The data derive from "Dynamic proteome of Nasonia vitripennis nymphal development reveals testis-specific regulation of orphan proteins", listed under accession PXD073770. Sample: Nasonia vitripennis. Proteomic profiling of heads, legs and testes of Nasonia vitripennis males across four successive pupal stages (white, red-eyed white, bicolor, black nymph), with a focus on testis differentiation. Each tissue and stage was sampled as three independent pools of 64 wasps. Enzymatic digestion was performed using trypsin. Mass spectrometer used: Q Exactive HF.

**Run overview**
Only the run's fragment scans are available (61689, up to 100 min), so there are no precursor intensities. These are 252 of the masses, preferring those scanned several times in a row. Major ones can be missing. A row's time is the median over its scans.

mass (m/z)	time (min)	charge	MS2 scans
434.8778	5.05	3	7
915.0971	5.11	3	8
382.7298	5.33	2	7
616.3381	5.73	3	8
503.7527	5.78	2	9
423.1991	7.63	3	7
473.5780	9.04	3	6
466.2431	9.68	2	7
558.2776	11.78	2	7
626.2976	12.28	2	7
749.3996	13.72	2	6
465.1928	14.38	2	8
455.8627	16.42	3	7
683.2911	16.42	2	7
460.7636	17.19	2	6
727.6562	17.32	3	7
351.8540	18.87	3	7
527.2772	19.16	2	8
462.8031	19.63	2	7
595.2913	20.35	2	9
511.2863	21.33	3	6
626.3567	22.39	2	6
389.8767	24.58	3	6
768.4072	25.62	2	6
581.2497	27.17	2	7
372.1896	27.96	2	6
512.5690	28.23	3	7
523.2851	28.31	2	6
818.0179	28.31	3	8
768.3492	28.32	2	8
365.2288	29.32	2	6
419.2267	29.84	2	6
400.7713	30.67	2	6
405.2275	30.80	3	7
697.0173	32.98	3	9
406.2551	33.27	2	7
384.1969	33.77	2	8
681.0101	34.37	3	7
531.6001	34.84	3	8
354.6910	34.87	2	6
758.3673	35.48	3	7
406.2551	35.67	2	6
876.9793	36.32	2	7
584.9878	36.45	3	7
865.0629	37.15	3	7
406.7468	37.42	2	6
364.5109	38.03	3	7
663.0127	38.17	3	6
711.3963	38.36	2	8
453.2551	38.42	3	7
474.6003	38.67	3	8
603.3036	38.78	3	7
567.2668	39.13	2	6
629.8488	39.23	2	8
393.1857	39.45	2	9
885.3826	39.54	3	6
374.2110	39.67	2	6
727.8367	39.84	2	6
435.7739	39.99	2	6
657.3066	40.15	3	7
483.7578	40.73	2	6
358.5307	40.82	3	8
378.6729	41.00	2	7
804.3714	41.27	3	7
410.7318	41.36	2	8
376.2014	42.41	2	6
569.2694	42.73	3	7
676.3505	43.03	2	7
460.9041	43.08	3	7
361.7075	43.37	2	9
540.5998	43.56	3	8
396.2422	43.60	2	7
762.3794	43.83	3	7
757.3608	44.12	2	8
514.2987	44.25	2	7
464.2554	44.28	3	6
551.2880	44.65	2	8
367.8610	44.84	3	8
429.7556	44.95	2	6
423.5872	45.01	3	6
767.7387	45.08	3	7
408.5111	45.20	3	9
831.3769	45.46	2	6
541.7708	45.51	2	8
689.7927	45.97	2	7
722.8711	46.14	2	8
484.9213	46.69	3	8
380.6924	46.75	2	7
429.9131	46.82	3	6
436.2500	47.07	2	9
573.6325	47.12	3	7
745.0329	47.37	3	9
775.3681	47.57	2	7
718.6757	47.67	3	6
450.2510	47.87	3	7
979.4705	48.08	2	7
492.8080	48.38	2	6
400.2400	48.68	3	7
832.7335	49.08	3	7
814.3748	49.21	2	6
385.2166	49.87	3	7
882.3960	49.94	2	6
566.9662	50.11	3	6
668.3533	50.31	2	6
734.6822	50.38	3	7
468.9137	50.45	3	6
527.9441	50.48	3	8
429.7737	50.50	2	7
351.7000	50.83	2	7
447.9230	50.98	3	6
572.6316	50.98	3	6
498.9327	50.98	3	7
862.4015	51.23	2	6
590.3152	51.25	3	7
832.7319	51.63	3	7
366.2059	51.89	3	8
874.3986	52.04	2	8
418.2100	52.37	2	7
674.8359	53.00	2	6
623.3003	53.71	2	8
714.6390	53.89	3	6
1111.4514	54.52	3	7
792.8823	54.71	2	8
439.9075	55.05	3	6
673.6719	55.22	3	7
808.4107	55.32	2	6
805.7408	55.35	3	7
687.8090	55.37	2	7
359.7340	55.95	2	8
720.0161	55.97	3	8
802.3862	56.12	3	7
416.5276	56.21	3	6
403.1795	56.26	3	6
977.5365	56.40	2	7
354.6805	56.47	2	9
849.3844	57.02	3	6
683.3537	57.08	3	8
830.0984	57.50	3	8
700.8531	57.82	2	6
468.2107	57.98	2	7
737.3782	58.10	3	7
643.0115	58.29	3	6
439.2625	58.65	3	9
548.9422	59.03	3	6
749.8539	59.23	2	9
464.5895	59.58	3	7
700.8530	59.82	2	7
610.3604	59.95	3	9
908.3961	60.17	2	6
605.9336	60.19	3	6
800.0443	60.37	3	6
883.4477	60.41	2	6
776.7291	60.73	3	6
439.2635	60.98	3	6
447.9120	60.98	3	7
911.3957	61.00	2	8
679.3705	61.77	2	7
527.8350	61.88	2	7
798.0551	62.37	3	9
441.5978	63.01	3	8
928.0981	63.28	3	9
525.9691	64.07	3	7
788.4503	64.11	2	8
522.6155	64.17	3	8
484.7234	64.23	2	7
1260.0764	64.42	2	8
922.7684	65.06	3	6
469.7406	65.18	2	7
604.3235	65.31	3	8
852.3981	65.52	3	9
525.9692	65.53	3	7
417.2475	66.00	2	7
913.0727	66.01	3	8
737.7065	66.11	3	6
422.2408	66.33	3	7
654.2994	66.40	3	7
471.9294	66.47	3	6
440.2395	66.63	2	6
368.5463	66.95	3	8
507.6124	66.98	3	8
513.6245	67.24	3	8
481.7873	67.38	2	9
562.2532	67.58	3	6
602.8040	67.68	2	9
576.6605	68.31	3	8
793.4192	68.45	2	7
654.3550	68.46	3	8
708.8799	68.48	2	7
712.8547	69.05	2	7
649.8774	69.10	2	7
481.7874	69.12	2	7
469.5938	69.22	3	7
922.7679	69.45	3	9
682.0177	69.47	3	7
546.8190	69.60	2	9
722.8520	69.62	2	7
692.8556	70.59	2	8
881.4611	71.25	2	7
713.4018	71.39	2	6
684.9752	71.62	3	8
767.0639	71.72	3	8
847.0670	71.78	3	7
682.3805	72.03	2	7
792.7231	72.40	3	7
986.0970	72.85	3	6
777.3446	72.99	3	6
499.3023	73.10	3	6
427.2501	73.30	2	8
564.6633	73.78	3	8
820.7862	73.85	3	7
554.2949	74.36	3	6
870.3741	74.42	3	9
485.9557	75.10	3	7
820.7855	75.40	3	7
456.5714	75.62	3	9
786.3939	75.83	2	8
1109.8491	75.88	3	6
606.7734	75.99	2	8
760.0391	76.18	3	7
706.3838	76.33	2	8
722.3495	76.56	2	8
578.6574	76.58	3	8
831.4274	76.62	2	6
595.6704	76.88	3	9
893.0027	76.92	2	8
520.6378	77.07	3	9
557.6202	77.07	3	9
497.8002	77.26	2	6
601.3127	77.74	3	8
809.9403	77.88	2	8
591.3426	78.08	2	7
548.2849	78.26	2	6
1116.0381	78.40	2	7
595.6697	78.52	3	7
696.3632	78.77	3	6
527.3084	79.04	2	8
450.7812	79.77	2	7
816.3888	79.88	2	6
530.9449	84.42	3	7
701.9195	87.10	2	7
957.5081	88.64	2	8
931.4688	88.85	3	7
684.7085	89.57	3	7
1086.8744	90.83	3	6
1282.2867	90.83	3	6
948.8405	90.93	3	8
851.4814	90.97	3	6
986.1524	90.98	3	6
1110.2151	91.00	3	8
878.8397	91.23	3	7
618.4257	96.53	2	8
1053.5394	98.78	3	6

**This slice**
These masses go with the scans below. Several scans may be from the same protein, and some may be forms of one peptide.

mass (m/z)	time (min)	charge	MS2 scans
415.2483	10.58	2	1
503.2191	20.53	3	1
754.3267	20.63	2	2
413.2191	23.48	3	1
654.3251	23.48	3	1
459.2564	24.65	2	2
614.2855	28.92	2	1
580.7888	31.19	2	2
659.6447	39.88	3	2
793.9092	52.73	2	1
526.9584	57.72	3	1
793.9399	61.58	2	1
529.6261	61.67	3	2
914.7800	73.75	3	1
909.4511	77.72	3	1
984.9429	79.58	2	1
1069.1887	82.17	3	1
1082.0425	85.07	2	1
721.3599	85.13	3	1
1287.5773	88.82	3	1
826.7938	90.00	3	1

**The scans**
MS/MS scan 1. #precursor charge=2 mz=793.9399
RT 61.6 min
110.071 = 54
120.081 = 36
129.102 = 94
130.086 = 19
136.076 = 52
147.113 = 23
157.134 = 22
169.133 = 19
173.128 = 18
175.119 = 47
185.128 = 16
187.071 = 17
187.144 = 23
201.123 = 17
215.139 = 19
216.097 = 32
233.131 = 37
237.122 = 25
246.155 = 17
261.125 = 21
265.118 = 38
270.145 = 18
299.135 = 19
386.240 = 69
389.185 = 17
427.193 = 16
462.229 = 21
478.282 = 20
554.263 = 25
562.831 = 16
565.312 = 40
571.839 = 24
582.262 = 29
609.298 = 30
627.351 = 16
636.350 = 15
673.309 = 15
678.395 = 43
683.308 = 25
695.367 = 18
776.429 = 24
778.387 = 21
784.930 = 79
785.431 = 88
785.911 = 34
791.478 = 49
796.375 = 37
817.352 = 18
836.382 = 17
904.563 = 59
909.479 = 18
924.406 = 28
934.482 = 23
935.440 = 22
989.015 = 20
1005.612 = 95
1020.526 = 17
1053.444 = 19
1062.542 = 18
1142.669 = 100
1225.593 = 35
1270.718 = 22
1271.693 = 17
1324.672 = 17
Peak assignments: 175.119 = y1 +R, 478.282 = y4 +GVF, 565.312 = y5 +S, 678.395 = y6 +L, 791.478 = y7 +L, 904.563 = y8 +L, 1005.612 = y9 +T, 1142.669 = y10 +H, 571.839 = y10(2+), 1270.718 = y11 +Q, 216.097 = b3 +SGA, 582.262 = b6 +TQH, 683.308 = b7 +T, 909.479 = b9 +LL, 562.831 = y10-H2O(2+), 627.351 = y11-NH3(2+), 299.135 = b4-H2O, 427.193 = b5-H2O, 778.387 = b8-H2O, 784.930 = prec-H2O(2+), 785.431 = prec-NH3(2+), 173.128 = int. LS-CO, 187.144 = int. TL-CO, 201.123 = int. LS, 215.139 = int. TL, 110.071 = imm(H), 120.081 = imm(F)
Peptide call: SGATQHTLLLSGVFR
Confidence: 99%
Protein: Coatomer subunit gamma (A0A7M7PXV6)

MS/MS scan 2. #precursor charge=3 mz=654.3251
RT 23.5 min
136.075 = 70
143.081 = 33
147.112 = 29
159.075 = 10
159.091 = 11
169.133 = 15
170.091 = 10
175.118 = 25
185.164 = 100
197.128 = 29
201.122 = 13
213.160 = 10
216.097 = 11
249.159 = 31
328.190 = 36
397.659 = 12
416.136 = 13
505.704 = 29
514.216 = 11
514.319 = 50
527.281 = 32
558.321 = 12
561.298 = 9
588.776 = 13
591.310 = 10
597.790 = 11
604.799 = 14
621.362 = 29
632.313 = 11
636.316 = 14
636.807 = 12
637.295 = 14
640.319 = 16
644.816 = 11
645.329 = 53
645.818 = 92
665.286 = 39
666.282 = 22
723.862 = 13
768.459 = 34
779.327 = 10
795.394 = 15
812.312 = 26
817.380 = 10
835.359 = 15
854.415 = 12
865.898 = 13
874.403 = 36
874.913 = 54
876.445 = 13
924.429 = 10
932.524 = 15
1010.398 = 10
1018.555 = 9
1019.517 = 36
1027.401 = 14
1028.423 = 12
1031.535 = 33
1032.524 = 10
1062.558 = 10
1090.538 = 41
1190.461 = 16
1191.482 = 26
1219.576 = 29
Peak assignments: no ion series assigned
Peptide call: none found

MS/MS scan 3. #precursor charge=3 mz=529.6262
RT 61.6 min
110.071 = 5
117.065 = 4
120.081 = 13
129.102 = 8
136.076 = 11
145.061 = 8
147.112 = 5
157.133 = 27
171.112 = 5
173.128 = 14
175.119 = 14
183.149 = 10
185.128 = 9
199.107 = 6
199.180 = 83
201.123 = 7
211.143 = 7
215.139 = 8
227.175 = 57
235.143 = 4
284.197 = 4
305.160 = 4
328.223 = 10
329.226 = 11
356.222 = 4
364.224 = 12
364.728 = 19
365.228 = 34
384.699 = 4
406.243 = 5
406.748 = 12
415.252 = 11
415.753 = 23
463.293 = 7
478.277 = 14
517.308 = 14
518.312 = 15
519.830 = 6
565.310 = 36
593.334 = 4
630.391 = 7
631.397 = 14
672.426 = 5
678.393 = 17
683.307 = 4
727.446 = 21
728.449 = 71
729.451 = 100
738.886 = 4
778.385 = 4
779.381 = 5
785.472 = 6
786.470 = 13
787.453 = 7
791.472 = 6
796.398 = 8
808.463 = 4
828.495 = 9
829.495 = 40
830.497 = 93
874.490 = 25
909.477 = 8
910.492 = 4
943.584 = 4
Same neutral mass as scan 1, at another charge and at about the same time. Recurring here: scan 1's b7, b9, y1, y4, y5, y6 and y7.
Peak assignments: 175.119 = y1 +R, 478.277 = y4 +GVF, 565.310 = y5 +S, 678.393 = y6 +L, 791.472 = y7 +L, 145.061 = b2 +SG, 683.307 = b7, 796.398 = b8 +L, 909.477 = b9 +L, 305.160 = y2-NH3, 778.385 = b8-H2O, 117.065 = a2, 110.071 = imm(H), 120.081 = imm(F)
Peptide call: SGATQHTLLLSGVFR
Confidence: 90%
Protein: Coatomer subunit gamma (A0A7M7PXV6)

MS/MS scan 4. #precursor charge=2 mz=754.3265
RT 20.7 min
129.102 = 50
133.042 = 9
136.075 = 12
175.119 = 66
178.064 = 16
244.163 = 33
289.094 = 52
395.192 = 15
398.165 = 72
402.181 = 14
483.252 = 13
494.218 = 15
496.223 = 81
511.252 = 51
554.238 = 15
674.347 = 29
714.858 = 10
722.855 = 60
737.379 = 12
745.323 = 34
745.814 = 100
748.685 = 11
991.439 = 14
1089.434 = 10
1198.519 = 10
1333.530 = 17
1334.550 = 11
Peak assignments: 175.119 = y1 +R, 674.347 = y5, 395.192 = y6(2+) +D, 991.439 = y8 +SD, 496.223 = y8(2+), 289.094 = b2 +C(cam)Q, 402.181 = b3 +L, 1333.530 = b11, 1089.434 = y9-NH3, 133.042 = a1, 745.323 = prec-H2O(2+), 745.814 = prec-NH3(2+)
Peptide call: C(cam)QLDSDDEVRDR
Confidence: 99%
Protein: Coatomer subunit gamma (A0A7M7PXV6)

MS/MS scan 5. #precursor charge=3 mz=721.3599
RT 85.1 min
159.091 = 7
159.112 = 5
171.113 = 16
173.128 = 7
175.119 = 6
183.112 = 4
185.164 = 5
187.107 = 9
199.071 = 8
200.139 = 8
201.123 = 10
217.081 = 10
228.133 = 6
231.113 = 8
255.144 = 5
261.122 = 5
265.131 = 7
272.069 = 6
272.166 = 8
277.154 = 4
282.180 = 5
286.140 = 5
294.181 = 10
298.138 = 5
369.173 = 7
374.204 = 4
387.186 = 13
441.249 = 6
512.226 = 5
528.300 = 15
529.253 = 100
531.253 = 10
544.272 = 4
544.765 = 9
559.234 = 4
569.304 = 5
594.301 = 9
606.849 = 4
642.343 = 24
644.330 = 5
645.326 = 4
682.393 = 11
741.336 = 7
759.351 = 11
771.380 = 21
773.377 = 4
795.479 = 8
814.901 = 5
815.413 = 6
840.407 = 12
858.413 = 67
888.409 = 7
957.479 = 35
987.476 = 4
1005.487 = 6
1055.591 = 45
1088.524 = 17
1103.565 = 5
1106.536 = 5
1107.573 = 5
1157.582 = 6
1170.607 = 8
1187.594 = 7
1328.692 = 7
Peak assignments: 175.119 = y1 +R, 529.253 = y4 +PC(cam)P, 265.131 = y4(2+), 642.343 = y5 +I, 771.380 = y6 +E, 957.479 = y8 +VS, 187.107 = b2 +VS, 644.330 = b6, 759.351 = b7 +D, 858.413 = b8 +V, 1005.487 = b9 +F, 1106.536 = b10 +T, 255.144 = y2-NH3, 512.226 = y4-NH3, 814.901 = y14-H2O(2+), 282.180 = b3-H2O, 741.336 = b7-H2O, 840.407 = b8-H2O, 987.476 = b9-H2O, 1088.524 = b10-H2O, 1187.594 = b11-H2O, 159.112 = a2, 173.128 = int. SI-CO, 183.112 = int. SI-H2O, 199.071 = int. DT-H2O, 201.123 = int. SI, 217.081 = int. DT
Peptide call: VSIDTQDVFTVVSEIPC(cam)PR
Confidence: 90%
Protein: Coatomer subunit gamma (A0A7M7PXV6)
Looks chimeric with: LGTDPYLLQFFK (2+, m/z 721.39): 171.113 = b2, 294.181 = y2, 387.186 = b4, 441.249 = y3, 569.304 = y4, 682.393 = y5, 795.479 = y6, 1055.591 = y8, 1328.692 = y11

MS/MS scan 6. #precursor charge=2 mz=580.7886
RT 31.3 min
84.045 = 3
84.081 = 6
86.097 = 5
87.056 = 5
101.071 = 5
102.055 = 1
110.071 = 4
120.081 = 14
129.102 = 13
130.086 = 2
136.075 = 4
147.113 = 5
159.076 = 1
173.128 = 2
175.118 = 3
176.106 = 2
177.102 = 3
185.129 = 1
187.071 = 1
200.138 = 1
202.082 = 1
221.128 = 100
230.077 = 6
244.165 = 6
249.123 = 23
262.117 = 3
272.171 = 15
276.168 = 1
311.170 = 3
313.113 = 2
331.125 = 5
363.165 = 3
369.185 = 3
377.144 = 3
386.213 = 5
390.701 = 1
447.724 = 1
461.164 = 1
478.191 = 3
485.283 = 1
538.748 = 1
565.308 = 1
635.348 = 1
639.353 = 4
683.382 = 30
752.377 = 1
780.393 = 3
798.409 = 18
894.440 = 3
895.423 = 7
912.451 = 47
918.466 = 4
Peak assignments: 175.118 = y1 +R, 272.171 = y2 +P, 386.213 = y3 +N, 485.283 = y4 +V, 683.382 = y6 +TP, 798.409 = y7 +D, 912.451 = y8 +N, 249.123 = b2 +TF, 363.165 = b3 +N, 478.191 = b4 +D, 369.185 = y3-NH3, 565.308 = y5-NH3, 780.393 = y7-H2O, 390.701 = y7-H2O(2+), 894.440 = y8-H2O, 895.423 = y8-NH3, 447.724 = y8-H2O(2+), 461.164 = b4-NH3, 221.128 = a2, 202.082 = int. ND-CO, 230.077 = int. ND, 262.117 = int. FN, 311.170 = int. PVN, 313.113 = int. NDT-H2O, 331.125 = int. NDT, 377.144 = int. FND, 87.056 = imm(N), 120.081 = imm(F)
Peptide call: TFNDTPVNPR
Confidence: 99%
Protein: Coatomer subunit gamma (A0A7M7PXV6)

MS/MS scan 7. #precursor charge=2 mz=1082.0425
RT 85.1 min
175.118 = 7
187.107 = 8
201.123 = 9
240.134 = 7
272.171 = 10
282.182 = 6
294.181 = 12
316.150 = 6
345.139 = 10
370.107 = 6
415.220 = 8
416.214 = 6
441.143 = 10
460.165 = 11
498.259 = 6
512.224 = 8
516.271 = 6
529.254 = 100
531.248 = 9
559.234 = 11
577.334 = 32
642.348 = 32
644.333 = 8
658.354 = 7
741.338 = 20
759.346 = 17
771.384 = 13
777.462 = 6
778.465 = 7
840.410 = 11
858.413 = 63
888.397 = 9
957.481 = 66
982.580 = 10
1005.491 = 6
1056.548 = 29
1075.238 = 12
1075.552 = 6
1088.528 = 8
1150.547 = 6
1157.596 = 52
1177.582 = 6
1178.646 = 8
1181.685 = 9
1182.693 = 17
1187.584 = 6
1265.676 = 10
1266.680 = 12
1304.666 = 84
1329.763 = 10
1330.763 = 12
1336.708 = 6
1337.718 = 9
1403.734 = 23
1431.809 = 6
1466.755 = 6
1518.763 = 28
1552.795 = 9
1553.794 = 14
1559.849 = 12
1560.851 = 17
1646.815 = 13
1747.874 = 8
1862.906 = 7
Peak assignments: 175.118 = y1 +R, 272.171 = y2 +P, 529.254 = y4 +PC(cam), 642.348 = y5 +I, 771.384 = y6 +E, 957.481 = y8 +VS, 1056.548 = y9 +V, 1157.596 = y10 +T, 1403.734 = y12 +VF, 1518.763 = y13 +D, 1646.815 = y14 +Q, 1747.874 = y15 +T, 1862.906 = y16 +D, 187.107 = b2 +VS, 415.220 = b4 +ID, 516.271 = b5 +T, 644.333 = b6 +Q, 759.346 = b7 +D, 858.413 = b8 +V, 1005.491 = b9 +F, 1304.666 = b12 +TVV, 512.224 = y4-NH3, 282.182 = b3-H2O, 498.259 = b5-H2O, 741.338 = b7-H2O, 840.410 = b8-H2O, 1088.528 = b10-H2O, 1187.584 = b11-H2O, 201.123 = int. SI, 316.150 = int. SID, 345.139 = int. DTQ, 460.165 = int. DTQD
Peptide call: VSIDTQDVFTVVSEIPC(cam)PR isolated at M+1
Confidence: 99%
Protein: Coatomer subunit gamma (A0A7M7PXV6)

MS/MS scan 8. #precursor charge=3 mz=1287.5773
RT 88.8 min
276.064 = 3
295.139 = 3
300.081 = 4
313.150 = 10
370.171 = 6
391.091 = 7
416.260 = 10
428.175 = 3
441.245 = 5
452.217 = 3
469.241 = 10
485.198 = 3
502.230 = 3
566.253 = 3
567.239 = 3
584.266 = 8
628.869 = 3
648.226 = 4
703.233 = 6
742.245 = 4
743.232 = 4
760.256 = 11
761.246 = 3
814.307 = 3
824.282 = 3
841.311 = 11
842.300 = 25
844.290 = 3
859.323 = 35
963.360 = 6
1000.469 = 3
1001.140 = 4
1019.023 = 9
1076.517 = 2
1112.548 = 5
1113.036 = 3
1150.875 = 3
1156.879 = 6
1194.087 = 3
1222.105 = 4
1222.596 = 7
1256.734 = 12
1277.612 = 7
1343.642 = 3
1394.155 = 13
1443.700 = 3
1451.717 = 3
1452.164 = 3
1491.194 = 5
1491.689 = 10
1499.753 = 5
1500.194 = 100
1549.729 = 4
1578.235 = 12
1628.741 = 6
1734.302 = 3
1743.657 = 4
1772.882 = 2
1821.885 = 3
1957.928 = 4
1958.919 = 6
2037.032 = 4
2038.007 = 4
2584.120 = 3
Peak assignments: 416.260 = y3 +QIR, 1256.734 = y10, 628.869 = y10(2+), 2037.032 = y16, 1019.023 = y16(2+), 1076.517 = y17(2+) +D, 1222.105 = y20(2+) +GYA, 1343.642 = y22(2+) +DQ, 1394.155 = y23(2+) +T, 1500.194 = y25(2+) +PD, 1549.729 = y26(2+) +V, 1578.235 = y27(2+) +G, 1628.741 = y28(2+) +T, 1734.302 = y30(2+) +PN, 276.064 = b2 +DC(cam), 391.091 = b3 +D, 703.233 = b6 +PNT, 760.256 = b7 +G, 859.323 = b8 +V, 1277.612 = y21-NH3(2+), 1491.194 = y25-H2O(2+), 1491.689 = y25-NH3(2+), 742.245 = b7-H2O, 743.232 = b7-NH3, 841.311 = b8-H2O, 842.300 = b8-NH3, 295.139 = int. PNT-H2O, 313.150 = int. PNT, 370.171 = int. PNTG, 428.175 = int. DPNT, 469.241 = int. PNTGV, 1222.596 = y20(2+)+i
Peptide call: DC(cam)DPNTGVPDTDQGYADEYMLEDLEITLRDQIR isolated at M+3
Confidence: 90%
Protein: Coatomer subunit gamma (A0A7M7PXV6)

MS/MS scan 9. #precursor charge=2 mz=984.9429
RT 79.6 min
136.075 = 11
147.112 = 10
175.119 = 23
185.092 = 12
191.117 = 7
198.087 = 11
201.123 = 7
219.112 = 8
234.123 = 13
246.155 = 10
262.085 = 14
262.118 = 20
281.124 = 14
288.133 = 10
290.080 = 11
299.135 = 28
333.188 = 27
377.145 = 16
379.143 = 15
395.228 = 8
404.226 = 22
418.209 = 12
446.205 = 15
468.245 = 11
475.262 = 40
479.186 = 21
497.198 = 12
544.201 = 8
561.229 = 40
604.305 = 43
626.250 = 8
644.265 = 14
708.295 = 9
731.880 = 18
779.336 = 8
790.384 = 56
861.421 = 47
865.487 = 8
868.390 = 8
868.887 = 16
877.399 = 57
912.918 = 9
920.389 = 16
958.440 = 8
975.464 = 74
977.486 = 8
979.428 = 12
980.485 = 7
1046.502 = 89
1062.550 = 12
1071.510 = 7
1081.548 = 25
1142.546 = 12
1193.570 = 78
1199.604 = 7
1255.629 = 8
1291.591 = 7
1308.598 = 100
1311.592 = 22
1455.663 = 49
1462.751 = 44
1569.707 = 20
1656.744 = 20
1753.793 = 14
Peak assignments: 175.119 = y1 +R, 246.155 = y2 +A, 333.188 = y3 +S, 404.226 = y4 +A, 475.262 = y5 +A, 604.305 = y6 +E, 790.384 = y7 +W, 861.421 = y8 +A, 975.464 = y9 +N, 1046.502 = y10 +A, 1193.570 = y11 +F, 1308.598 = y12 +D, 1455.663 = y13 +F, 1569.707 = y14 +N, 1656.744 = y15 +S, 1753.793 = y16 +P, 877.399 = y16(2+), 912.918 = y17(2+) +A, 958.440 = y9-NH3, 868.390 = y16-H2O(2+), 868.887 = y16-NH3(2+), 198.087 = b3-H2O, 497.198 = b6-NH3, 644.265 = b7-NH3, 185.092 = int. PS, 191.117 = int. FA-CO, 219.112 = int. FA, 234.123 = int. NF-CO, 262.118 = int. NF, 281.124 = int. PSN-H2O, 299.135 = int. PSN, 377.145 = int. NFD, 446.205 = int. PSNF, 561.229 = int. PSNFD, 708.295 = int. PSNFDF
Peptide call: GSAPSNFDFANAWEAASAR
Confidence: 99%
Protein: Coatomer subunit gamma (A0A7M7PXV6)

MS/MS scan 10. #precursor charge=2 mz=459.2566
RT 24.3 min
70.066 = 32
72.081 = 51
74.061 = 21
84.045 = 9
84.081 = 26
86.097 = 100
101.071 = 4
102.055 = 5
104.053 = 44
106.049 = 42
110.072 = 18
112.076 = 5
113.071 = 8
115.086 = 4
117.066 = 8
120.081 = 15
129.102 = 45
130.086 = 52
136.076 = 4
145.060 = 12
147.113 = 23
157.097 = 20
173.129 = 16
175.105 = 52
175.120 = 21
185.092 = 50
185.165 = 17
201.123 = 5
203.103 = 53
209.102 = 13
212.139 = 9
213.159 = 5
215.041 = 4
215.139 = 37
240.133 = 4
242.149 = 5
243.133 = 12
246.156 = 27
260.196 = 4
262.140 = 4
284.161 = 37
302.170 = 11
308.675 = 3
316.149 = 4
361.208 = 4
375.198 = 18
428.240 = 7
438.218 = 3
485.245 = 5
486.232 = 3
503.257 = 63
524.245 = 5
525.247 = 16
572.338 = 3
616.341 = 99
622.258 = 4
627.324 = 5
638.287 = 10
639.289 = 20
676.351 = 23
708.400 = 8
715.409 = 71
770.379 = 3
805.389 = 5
Peak assignments: 175.120 = y1 +R, 246.156 = y2 +A, 375.198 = y3 +E, 503.257 = y4 +Q, 616.341 = y5 +L, 308.675 = y5(2+), 715.409 = y6 +V, 203.103 = b2 +TT, 302.170 = b3 +V, 485.245 = y4-H2O, 486.232 = y4-NH3, 185.092 = b2-H2O, 284.161 = b3-H2O, 74.061 = a1, 175.105 = a2, 173.129 = int. TV-CO, 185.165 = int. VL-CO, 201.123 = int. TV, 213.159 = int. VL, 242.149 = int. LQ, 72.081 = imm(V), 84.045 = imm(E-H2O), 86.097 = imm(L/I), 101.071 = imm(Q), 102.055 = imm(E)
Peptide call: TTVLQEAR
Confidence: 99%
Protein: Coatomer subunit gamma (A0A7M7PXV6)

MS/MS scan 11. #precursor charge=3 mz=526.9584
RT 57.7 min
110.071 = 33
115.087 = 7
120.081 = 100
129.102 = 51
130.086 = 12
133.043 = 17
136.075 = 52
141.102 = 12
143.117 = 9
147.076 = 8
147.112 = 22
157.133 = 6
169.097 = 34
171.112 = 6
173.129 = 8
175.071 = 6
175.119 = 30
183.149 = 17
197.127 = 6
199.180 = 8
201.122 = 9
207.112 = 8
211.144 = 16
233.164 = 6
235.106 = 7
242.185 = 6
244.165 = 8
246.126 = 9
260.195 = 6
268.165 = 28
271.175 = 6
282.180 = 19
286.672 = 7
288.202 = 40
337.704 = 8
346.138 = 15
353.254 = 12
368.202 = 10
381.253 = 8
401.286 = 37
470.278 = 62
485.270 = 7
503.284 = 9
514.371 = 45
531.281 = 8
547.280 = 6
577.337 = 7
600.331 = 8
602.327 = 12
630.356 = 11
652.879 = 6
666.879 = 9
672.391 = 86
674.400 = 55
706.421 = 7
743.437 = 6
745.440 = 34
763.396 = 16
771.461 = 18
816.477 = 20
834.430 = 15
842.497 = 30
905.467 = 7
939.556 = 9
Peak assignments: 175.119 = y1 +R, 288.202 = y2 +I, 401.286 = y3 +L, 514.371 = y4 +L, 674.400 = y5 +C(cam), 337.704 = y5(2+), 745.440 = y6 +A, 816.477 = y7 +A, 175.071 = b2 +SS, 503.284 = b5 +LKS, 600.331 = b6 +P, 763.396 = b7 +Y, 834.430 = b8 +A, 905.467 = b9 +A, 271.175 = y2-NH3, 485.270 = b5-H2O, 147.076 = a2, 133.043 = imm(C(cam)), 136.075 = imm(Y)
Peptide call: SSLKSPYAAC(cam)LLIR
Confidence: 99%
Protein: Coatomer subunit gamma (A0A7M7PXV6)
Looks chimeric with: LPAVPESVLK (2+, m/z 526.82): 147.112 = y1, 211.144 = b2, 260.195 = y2, 282.180 = b3, 672.391 = y6, 771.461 = y7, 842.497 = y8

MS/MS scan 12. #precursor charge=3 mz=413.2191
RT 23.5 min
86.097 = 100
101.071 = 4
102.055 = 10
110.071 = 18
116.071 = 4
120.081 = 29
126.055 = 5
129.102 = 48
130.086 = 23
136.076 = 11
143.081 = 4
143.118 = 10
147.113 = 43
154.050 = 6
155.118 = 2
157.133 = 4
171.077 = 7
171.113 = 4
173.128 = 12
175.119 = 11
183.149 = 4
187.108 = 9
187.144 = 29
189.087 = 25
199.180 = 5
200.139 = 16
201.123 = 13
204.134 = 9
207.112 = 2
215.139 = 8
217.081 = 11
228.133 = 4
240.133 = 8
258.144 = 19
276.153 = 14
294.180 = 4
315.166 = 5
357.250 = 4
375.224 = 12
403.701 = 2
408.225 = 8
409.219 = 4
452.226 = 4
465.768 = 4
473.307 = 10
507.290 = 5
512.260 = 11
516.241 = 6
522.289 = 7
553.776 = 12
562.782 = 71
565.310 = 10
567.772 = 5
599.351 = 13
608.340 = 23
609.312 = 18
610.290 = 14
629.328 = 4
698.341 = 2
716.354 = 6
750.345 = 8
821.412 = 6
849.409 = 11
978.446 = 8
Peak assignments: 147.113 = y1 +K, 276.153 = y2 +E, 375.224 = y3 +V, 522.289 = y4 +F, 512.260 = y8(2+), 562.782 = y9(2+) +T, 215.139 = b2 +LT, 629.328 = b5 +REE, 315.166 = b5(2+), 716.354 = b6 +S, 129.102 = y1-H2O, 130.086 = y1-NH3, 258.144 = y2-H2O, 849.409 = y7-H2O, 553.776 = y9-H2O(2+), 698.341 = b6-H2O, 187.144 = a2, 189.087 = int. ES-CO, 217.081 = int. ES, 516.241 = int. TREE, 86.097 = imm(L/I), 102.055 = imm(E), 120.081 = imm(F)
Peptide call: LTREESFVEK
Confidence: 99%
Protein: Coatomer subunit gamma (A0A7M7PXV6)

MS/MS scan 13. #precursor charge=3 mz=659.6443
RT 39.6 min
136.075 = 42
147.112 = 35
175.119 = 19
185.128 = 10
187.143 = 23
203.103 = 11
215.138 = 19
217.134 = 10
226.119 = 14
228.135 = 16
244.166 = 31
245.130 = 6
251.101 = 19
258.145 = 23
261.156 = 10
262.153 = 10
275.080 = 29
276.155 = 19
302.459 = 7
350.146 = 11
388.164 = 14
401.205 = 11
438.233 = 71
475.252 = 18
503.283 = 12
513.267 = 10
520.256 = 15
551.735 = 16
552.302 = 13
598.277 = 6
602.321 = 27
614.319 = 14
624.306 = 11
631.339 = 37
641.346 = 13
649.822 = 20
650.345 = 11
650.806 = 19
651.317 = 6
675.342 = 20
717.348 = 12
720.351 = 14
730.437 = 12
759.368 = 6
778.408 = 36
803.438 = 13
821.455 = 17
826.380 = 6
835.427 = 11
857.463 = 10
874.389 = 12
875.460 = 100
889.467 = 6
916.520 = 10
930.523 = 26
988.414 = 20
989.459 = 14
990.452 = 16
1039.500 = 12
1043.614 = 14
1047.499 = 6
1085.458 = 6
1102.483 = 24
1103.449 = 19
Peak assignments: 147.112 = y1 +K, 276.155 = y2 +E, 503.283 = y4 +NL, 631.339 = y5 +Q, 778.408 = y6 +F, 875.460 = y7 +P, 438.233 = y7(2+), 988.414 = b9, 551.735 = b10(2+) +N, 258.145 = y2-H2O, 614.319 = y5-NH3, 226.119 = b2-H2O
Peptide call: DKKEEEDGGNPFQNLEK
Confidence: 99%
Protein: Coatomer subunit gamma (A0A7M7PXV6)

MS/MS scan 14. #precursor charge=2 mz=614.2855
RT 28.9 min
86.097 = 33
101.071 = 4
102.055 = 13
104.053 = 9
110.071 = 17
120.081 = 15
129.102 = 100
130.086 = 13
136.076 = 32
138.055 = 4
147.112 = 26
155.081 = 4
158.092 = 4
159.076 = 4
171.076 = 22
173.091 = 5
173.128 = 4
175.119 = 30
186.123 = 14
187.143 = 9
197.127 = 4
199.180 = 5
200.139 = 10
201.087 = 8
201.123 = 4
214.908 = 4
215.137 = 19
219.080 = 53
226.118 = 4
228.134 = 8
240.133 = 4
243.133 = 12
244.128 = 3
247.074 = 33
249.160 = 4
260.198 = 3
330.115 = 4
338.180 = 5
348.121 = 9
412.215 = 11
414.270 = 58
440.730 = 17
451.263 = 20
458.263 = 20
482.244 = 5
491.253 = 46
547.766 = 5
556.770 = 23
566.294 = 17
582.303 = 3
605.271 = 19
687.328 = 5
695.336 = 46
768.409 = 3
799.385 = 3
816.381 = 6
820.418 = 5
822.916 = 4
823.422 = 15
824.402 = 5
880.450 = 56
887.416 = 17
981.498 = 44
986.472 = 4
Peak assignments: 175.119 = y1 +R, 338.180 = y2 +Y, 451.263 = y3 +L, 566.294 = y4 +D, 695.336 = y5 +E, 823.422 = y6 +K, 412.215 = y6(2+), 880.450 = y7 +G, 440.730 = y7(2+), 981.498 = y8 +T, 491.253 = y8(2+), 556.770 = y9(2+) +M, 247.074 = b2 +DM, 348.121 = b3 +T, 158.092 = y1-NH3, 482.244 = y8-H2O(2+), 547.766 = y9-H2O(2+), 330.115 = b3-H2O, 219.080 = a2, 605.271 = prec-H2O(2+), 159.076 = int. TG, 186.123 = int. GK, 86.097 = imm(L/I), 102.055 = imm(E), 104.053 = imm(M), 136.076 = imm(Y)
Peptide call: DMTGKEDLYR
Confidence: 99%
Protein: Coatomer subunit gamma (A0A7M7PXV6)

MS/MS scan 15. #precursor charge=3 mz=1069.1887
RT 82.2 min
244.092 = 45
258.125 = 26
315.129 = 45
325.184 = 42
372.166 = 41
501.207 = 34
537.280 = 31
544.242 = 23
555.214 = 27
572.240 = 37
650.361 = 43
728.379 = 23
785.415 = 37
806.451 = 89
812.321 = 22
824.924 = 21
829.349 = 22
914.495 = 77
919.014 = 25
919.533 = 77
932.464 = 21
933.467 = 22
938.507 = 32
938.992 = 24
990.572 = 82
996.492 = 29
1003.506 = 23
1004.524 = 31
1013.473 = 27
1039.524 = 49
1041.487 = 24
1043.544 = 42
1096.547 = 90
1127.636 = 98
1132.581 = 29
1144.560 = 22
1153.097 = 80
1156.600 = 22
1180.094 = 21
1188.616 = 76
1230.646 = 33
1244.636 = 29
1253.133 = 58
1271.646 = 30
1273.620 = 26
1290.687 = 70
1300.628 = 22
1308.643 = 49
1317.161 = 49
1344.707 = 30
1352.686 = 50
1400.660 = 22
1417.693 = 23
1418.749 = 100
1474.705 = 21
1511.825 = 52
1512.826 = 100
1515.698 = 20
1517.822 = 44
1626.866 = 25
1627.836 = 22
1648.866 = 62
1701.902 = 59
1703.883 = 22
Peak assignments: 537.280 = y4, 650.361 = y5 +L, 806.451 = y7 +GV, 919.533 = y8 +L, 990.572 = y9 +A, 1127.636 = y10 +H, 1290.687 = y11 +Y, 1418.749 = y12 +Q, 1517.822 = y13 +V, 1648.866 = y14 +M, 824.924 = y14(2+), 938.507 = y16(2+) +NI, 1039.524 = y18(2+) +SD, 1096.547 = y19(2+) +N, 1153.097 = y20(2+) +L, 1188.616 = y21(2+) +A, 1253.133 = y22(2+) +E, 1317.161 = y23(2+) +Q, 1352.686 = y24(2+) +A, 258.125 = b2 +WA, 372.166 = b3 +N, 501.207 = b4 +E, 572.240 = b5 +A, 829.349 = b7 +QE, 1013.473 = b9 +AL, 1515.698 = b27(2+), 1144.560 = y20-NH3(2+), 1180.094 = y21-NH3(2+), 1244.636 = y22-NH3(2+), 1308.643 = y23-NH3(2+), 555.214 = b5-NH3, 812.321 = b7-NH3, 244.092 = int. NE, 315.129 = int. ANE
Peptide call: WANEAQEALNSDNIMVQYHALGVLYQAR isolated at M+1
Confidence: 99%
Protein: Coatomer subunit gamma (A0A7M7PXV6)

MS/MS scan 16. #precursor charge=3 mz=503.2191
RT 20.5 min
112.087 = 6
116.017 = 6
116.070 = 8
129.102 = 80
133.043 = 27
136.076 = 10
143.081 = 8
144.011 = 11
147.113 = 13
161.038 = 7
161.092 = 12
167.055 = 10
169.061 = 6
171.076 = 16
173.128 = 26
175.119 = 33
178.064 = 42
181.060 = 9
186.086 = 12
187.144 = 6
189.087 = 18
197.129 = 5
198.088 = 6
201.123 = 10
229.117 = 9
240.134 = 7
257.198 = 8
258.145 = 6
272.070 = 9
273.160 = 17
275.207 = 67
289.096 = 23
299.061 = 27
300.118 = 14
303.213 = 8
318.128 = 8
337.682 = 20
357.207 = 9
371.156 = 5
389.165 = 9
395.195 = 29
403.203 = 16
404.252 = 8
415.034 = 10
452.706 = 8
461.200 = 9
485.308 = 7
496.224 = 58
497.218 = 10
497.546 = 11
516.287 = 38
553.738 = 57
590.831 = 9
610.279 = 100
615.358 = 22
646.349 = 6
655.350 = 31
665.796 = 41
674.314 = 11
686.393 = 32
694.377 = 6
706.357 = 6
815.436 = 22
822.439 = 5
Same neutral mass as scan 4, in a different charge state and at about the same time. The peaks in common include that scan's b2, y1, y6(2+) and y8(2+).
Peak assignments: 175.119 = y1 +R, 273.160 = y4(2+) +VRD, 337.682 = y5(2+) +E, 395.195 = y6(2+) +D, 452.706 = y7(2+) +D, 496.224 = y8(2+) +S, 553.738 = y9(2+) +D, 610.279 = y10(2+) +L, 674.314 = y11(2+) +Q, 289.096 = b2 +C(cam)Q, 665.796 = y11-NH3(2+), 272.070 = b2-NH3, 133.043 = a1, 497.218 = prec-H2O(3+), 497.546 = prec-NH3(3+), 112.087 = imm(R-NH3)
Peptide call: C(cam)QLDSDDEVRDR
Confidence: 99%
Protein: Coatomer subunit gamma (A0A7M7PXV6)

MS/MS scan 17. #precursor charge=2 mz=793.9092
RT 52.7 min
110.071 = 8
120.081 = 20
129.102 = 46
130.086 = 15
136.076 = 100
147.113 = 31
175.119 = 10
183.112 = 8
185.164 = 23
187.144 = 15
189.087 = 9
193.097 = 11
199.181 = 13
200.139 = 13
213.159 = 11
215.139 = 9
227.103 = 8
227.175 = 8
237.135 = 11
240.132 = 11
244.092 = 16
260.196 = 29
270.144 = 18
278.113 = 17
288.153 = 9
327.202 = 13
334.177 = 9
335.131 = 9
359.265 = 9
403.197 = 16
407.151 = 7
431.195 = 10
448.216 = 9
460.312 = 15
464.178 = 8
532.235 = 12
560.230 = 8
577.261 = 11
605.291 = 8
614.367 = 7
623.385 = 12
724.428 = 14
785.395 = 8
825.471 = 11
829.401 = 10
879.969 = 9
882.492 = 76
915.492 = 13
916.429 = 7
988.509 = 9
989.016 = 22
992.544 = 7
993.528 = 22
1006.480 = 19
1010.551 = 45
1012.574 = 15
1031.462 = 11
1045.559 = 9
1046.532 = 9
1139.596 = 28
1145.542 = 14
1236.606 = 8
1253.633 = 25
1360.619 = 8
Peak assignments: 147.113 = y1 +K, 260.196 = y2 +L, 359.265 = y3 +V, 460.312 = y4 +T, 724.428 = y6 +TY, 825.471 = y7 +T, 882.492 = y8 +G, 1010.551 = y9 +Q, 1139.596 = y10 +E, 1253.633 = y11 +N, 334.177 = b3 +LGY, 448.216 = b4 +N, 577.261 = b5 +E, 129.102 = y1-H2O, 130.086 = y1-NH3, 992.544 = y9-H2O, 993.528 = y9-NH3, 1236.606 = y11-NH3, 431.195 = b4-NH3, 560.230 = b5-NH3, 785.395 = prec-NH3(2+), 185.164 = int. VL-CO, 213.159 = int. VL, 244.092 = int. NE, 278.113 = int. YN, 464.178 = int. GYNE, 136.076 = imm(Y)
Peptide call: LGYNEQGTTYTVLK
Confidence: 99%
Protein: Coatomer subunit gamma (A0A7M7PXV6)

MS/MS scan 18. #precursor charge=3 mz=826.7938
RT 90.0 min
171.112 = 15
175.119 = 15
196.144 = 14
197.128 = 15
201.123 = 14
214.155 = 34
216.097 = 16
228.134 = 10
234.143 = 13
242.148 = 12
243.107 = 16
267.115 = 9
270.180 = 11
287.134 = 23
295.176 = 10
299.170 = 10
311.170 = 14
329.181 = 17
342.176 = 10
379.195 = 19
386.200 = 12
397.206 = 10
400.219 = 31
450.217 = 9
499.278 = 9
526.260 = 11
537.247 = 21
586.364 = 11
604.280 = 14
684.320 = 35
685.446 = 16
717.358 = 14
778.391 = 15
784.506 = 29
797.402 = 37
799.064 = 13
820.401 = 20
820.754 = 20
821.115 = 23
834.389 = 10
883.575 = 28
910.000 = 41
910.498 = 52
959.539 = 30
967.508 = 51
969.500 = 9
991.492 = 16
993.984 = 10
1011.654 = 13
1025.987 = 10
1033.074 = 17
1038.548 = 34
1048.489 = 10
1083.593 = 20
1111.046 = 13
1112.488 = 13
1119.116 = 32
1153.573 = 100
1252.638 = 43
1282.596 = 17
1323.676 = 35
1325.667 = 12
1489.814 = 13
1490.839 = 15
Peak assignments: 175.119 = y1 +R, 586.364 = y5, 685.446 = y6 +V, 784.506 = y7 +V, 883.575 = y8 +V, 1011.654 = y9 +K, 1489.814 = y13, 910.000 = y16(2+) +SEI, 959.539 = y17(2+) +V, 1033.074 = y18(2+) +F, 1083.593 = y19(2+) +T, 1119.116 = y20(2+) +A, 242.148 = b2 +QI, 295.176 = b3-H2O, 397.206 = b4-NH3, 214.155 = a2, 821.115 = prec-NH3(3+), 299.170 = int. VQA, 910.498 = y16(2+)+i
Peptide call: QIATFVSEISDEFKVVVVQAIR
Confidence: 99%
Protein: Coatomer subunit gamma (A0A7M7PXV6)

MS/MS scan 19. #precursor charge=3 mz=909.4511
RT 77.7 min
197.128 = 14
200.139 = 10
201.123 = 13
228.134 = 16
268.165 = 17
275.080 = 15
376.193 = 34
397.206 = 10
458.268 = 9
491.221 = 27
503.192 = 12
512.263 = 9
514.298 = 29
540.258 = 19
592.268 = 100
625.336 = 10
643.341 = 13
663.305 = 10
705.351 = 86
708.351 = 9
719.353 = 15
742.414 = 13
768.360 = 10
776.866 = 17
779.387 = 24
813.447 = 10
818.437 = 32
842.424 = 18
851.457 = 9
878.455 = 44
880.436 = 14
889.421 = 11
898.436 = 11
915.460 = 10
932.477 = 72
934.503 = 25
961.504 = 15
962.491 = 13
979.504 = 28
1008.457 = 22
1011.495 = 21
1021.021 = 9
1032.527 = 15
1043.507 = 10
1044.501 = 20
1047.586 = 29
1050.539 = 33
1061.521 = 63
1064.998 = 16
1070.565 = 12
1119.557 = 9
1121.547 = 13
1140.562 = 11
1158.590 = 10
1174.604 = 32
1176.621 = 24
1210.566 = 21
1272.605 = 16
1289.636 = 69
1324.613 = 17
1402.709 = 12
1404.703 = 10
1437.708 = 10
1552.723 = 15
Peak assignments: 376.193 = y3 +SNR, 491.221 = y4 +D, 592.268 = y5 +T, 705.351 = y6 +I, 818.437 = y7 +L, 932.477 = y8 +N, 1061.521 = y9 +E, 1174.604 = y10 +L, 1289.636 = y11 +D, 1402.709 = y12 +L, 540.258 = b5, 708.351 = b7 +PA, 779.387 = b8 +A, 878.455 = b9 +V, 979.504 = b10 +T, 1050.539 = b11 +A, 1210.566 = b12 +C(cam), 1324.613 = b13 +N, 1437.708 = b14 +L, 719.353 = b14(2+), 1552.723 = b15 +D, 776.866 = b15(2+), 1011.495 = b19(2+), 915.460 = y8-NH3, 1043.507 = y9-H2O, 1044.501 = y9-NH3, 1272.605 = y11-NH3, 1032.527 = b11-H2O, 768.360 = b15-NH3(2+), 889.421 = b17-NH3(2+), 512.263 = a5, 200.139 = int. NL-CO, 201.123 = int. VT, 228.134 = int. NL, 275.080 = int. C(cam)N, 503.192 = int. C(cam)NLD
Peptide call: VAMTHPAAVTAC(cam)NLDLENLITDSNR
Confidence: 90%
Protein: Coatomer subunit gamma (A0A7M7PXV6)

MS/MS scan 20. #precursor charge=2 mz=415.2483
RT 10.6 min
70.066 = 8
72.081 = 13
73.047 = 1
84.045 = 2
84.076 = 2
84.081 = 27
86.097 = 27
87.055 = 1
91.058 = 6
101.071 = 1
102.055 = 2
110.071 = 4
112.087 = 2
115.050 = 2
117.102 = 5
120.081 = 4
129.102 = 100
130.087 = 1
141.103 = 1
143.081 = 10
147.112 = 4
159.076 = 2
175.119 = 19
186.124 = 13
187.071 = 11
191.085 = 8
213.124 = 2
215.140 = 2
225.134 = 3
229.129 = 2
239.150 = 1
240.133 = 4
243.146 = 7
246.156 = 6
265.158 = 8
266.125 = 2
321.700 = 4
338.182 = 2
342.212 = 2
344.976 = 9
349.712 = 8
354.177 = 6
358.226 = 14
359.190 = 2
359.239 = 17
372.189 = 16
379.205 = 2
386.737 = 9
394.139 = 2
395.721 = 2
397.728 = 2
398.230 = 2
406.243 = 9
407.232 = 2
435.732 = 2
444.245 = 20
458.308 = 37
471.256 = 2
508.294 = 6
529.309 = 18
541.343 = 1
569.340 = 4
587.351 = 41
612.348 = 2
Peak assignments: 175.119 = y1 +R, 246.156 = y2 +A, 359.239 = y3 +L, 458.308 = y4 +V, 587.351 = y5 +E, 358.226 = y6(2+) +K, 386.737 = y7(2+) +G, 115.050 = b2 +GG, 243.146 = b3 +K, 372.189 = b4 +E, 471.256 = b5 +V, 229.129 = y2-NH3, 342.212 = y3-NH3, 569.340 = y5-H2O, 349.712 = y6-NH3(2+), 225.134 = b3-H2O, 354.177 = b4-H2O, 87.055 = a2, 406.243 = prec-H2O(2+), 186.124 = int. GK, 72.081 = imm(V), 84.045 = imm(E-H2O), 84.081 = imm(K-NH3), 86.097 = imm(L/I), 102.055 = imm(E), 112.087 = imm(R-NH3)
Peptide call: GGKEVLAR
Confidence: 98%
Protein: Coatomer subunit gamma (A0A7M7PXV6)

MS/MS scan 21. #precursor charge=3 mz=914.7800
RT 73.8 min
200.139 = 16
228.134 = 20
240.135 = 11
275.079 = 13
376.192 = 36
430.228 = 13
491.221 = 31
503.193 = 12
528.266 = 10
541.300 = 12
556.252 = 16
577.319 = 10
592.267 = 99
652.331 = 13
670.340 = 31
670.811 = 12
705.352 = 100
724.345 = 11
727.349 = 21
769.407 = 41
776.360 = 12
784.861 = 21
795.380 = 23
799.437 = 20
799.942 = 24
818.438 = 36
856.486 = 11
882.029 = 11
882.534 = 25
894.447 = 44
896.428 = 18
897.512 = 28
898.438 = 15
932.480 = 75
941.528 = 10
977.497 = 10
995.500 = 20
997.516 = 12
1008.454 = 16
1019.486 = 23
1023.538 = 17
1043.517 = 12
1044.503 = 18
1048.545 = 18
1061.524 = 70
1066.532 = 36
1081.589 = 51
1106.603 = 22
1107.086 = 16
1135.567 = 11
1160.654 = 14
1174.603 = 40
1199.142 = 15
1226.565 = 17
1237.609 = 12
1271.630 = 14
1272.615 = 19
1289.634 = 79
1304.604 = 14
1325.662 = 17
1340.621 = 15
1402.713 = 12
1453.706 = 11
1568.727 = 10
Compared with scan 19, the neutral mass is about 15.99 Da heavier. Shared peaks include scan 19's y5, y6, y7, y8, y9, y10, y11 and y12. Shifted by that mass: that scan's b5 to 556.252, b7 to 724.345, b8 to 795.380, b9 to 894.447, b10 to 995.500.
Peak assignments: 376.192 = y3 +SNR, 491.221 = y4 +D, 592.267 = y5 +T, 705.352 = y6 +I, 818.438 = y7 +L, 932.480 = y8 +N, 1061.524 = y9 +E, 1174.603 = y10 +L, 1289.634 = y11 +D, 1402.713 = y12 +L, 556.252 = b5, 724.345 = b7 +PA, 795.380 = b8 +A, 894.447 = b9 +V, 995.500 = b10 +T, 1066.532 = b11 +A, 1226.565 = b12 +C(cam), 1340.621 = b13 +N, 670.811 = b13(2+), 1453.706 = b14 +L, 727.349 = b14(2+), 1568.727 = b15 +D, 784.861 = b15(2+), 1019.486 = b19(2+), 1043.517 = y9-H2O, 1044.503 = y9-NH3, 1271.630 = y11-H2O, 1272.615 = y11-NH3, 977.497 = b10-H2O, 776.360 = b15-NH3(2+), 200.139 = int. NL-CO, 228.134 = int. NL, 240.135 = int. PAA, 275.079 = int. C(cam)N, 503.193 = int. C(cam)NLD
Peptide call: VAM(ox)THPAAVTAC(cam)NLDLENLITDSNR
Confidence: 99%
Protein: Coatomer subunit gamma (A0A7M7PXV6)

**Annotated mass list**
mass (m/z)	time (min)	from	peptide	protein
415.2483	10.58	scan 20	GGKEVLAR	Coatomer subunit gamma (A0A7M7PXV6)
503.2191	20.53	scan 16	C(cam)QLDSDDEVRDR	Coatomer subunit gamma (A0A7M7PXV6)
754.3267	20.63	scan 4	C(cam)QLDSDDEVRDR	Coatomer subunit gamma (A0A7M7PXV6)
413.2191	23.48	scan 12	LTREESFVEK	Coatomer subunit gamma (A0A7M7PXV6)
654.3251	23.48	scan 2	unassigned	-
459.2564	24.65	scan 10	TTVLQEAR	Coatomer subunit gamma (A0A7M7PXV6)
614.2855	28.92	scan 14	DMTGKEDLYR	Coatomer subunit gamma (A0A7M7PXV6)
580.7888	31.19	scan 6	TFNDTPVNPR	Coatomer subunit gamma (A0A7M7PXV6)
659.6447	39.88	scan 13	DKKEEEDGGNPFQNLEK	Coatomer subunit gamma (A0A7M7PXV6)
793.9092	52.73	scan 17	LGYNEQGTTYTVLK	Coatomer subunit gamma (A0A7M7PXV6)
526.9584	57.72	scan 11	SSLKSPYAAC(cam)LLIR	Coatomer subunit gamma (A0A7M7PXV6)
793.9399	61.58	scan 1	SGATQHTLLLSGVFR	Coatomer subunit gamma (A0A7M7PXV6)
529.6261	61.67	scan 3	SGATQHTLLLSGVFR	Coatomer subunit gamma (A0A7M7PXV6)
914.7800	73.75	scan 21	VAM(ox)THPAAVTAC(cam)NLDLENLITDSNR	Coatomer subunit gamma (A0A7M7PXV6)
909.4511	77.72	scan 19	VAMTHPAAVTAC(cam)NLDLENLITDSNR	Coatomer subunit gamma (A0A7M7PXV6)
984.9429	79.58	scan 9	GSAPSNFDFANAWEAASAR	Coatomer subunit gamma (A0A7M7PXV6)
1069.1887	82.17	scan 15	WANEAQEALNSDNIMVQYHALGVLYQAR isolated at M+1	Coatomer subunit gamma (A0A7M7PXV6)
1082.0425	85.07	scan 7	VSIDTQDVFTVVSEIPC(cam)PR isolated at M+1	Coatomer subunit gamma (A0A7M7PXV6)
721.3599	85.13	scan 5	VSIDTQDVFTVVSEIPC(cam)PR	Coatomer subunit gamma (A0A7M7PXV6)
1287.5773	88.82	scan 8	DC(cam)DPNTGVPDTDQGYADEYMLEDLEITLRDQIR isolated at M+3	Coatomer subunit gamma (A0A7M7PXV6)
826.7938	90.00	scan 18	QIATFVSEISDEFKVVVVQAIR	Coatomer subunit gamma (A0A7M7PXV6)

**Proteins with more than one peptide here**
- Scans 1, 3, 4, 5, 6, 7, 8, 9, 10, 11, 12, 13, 14, 15, 16, 17, 18, 19, 20 and 21: 16 peptides of Coatomer subunit gamma (A0A7M7PXV6). These scans cover residues 7-41, 111-120, 176-203, 220-233, 311-335, 360-381, 513-524, 599-608, 673-705, 727-778 and 820-842 of its 873 residues.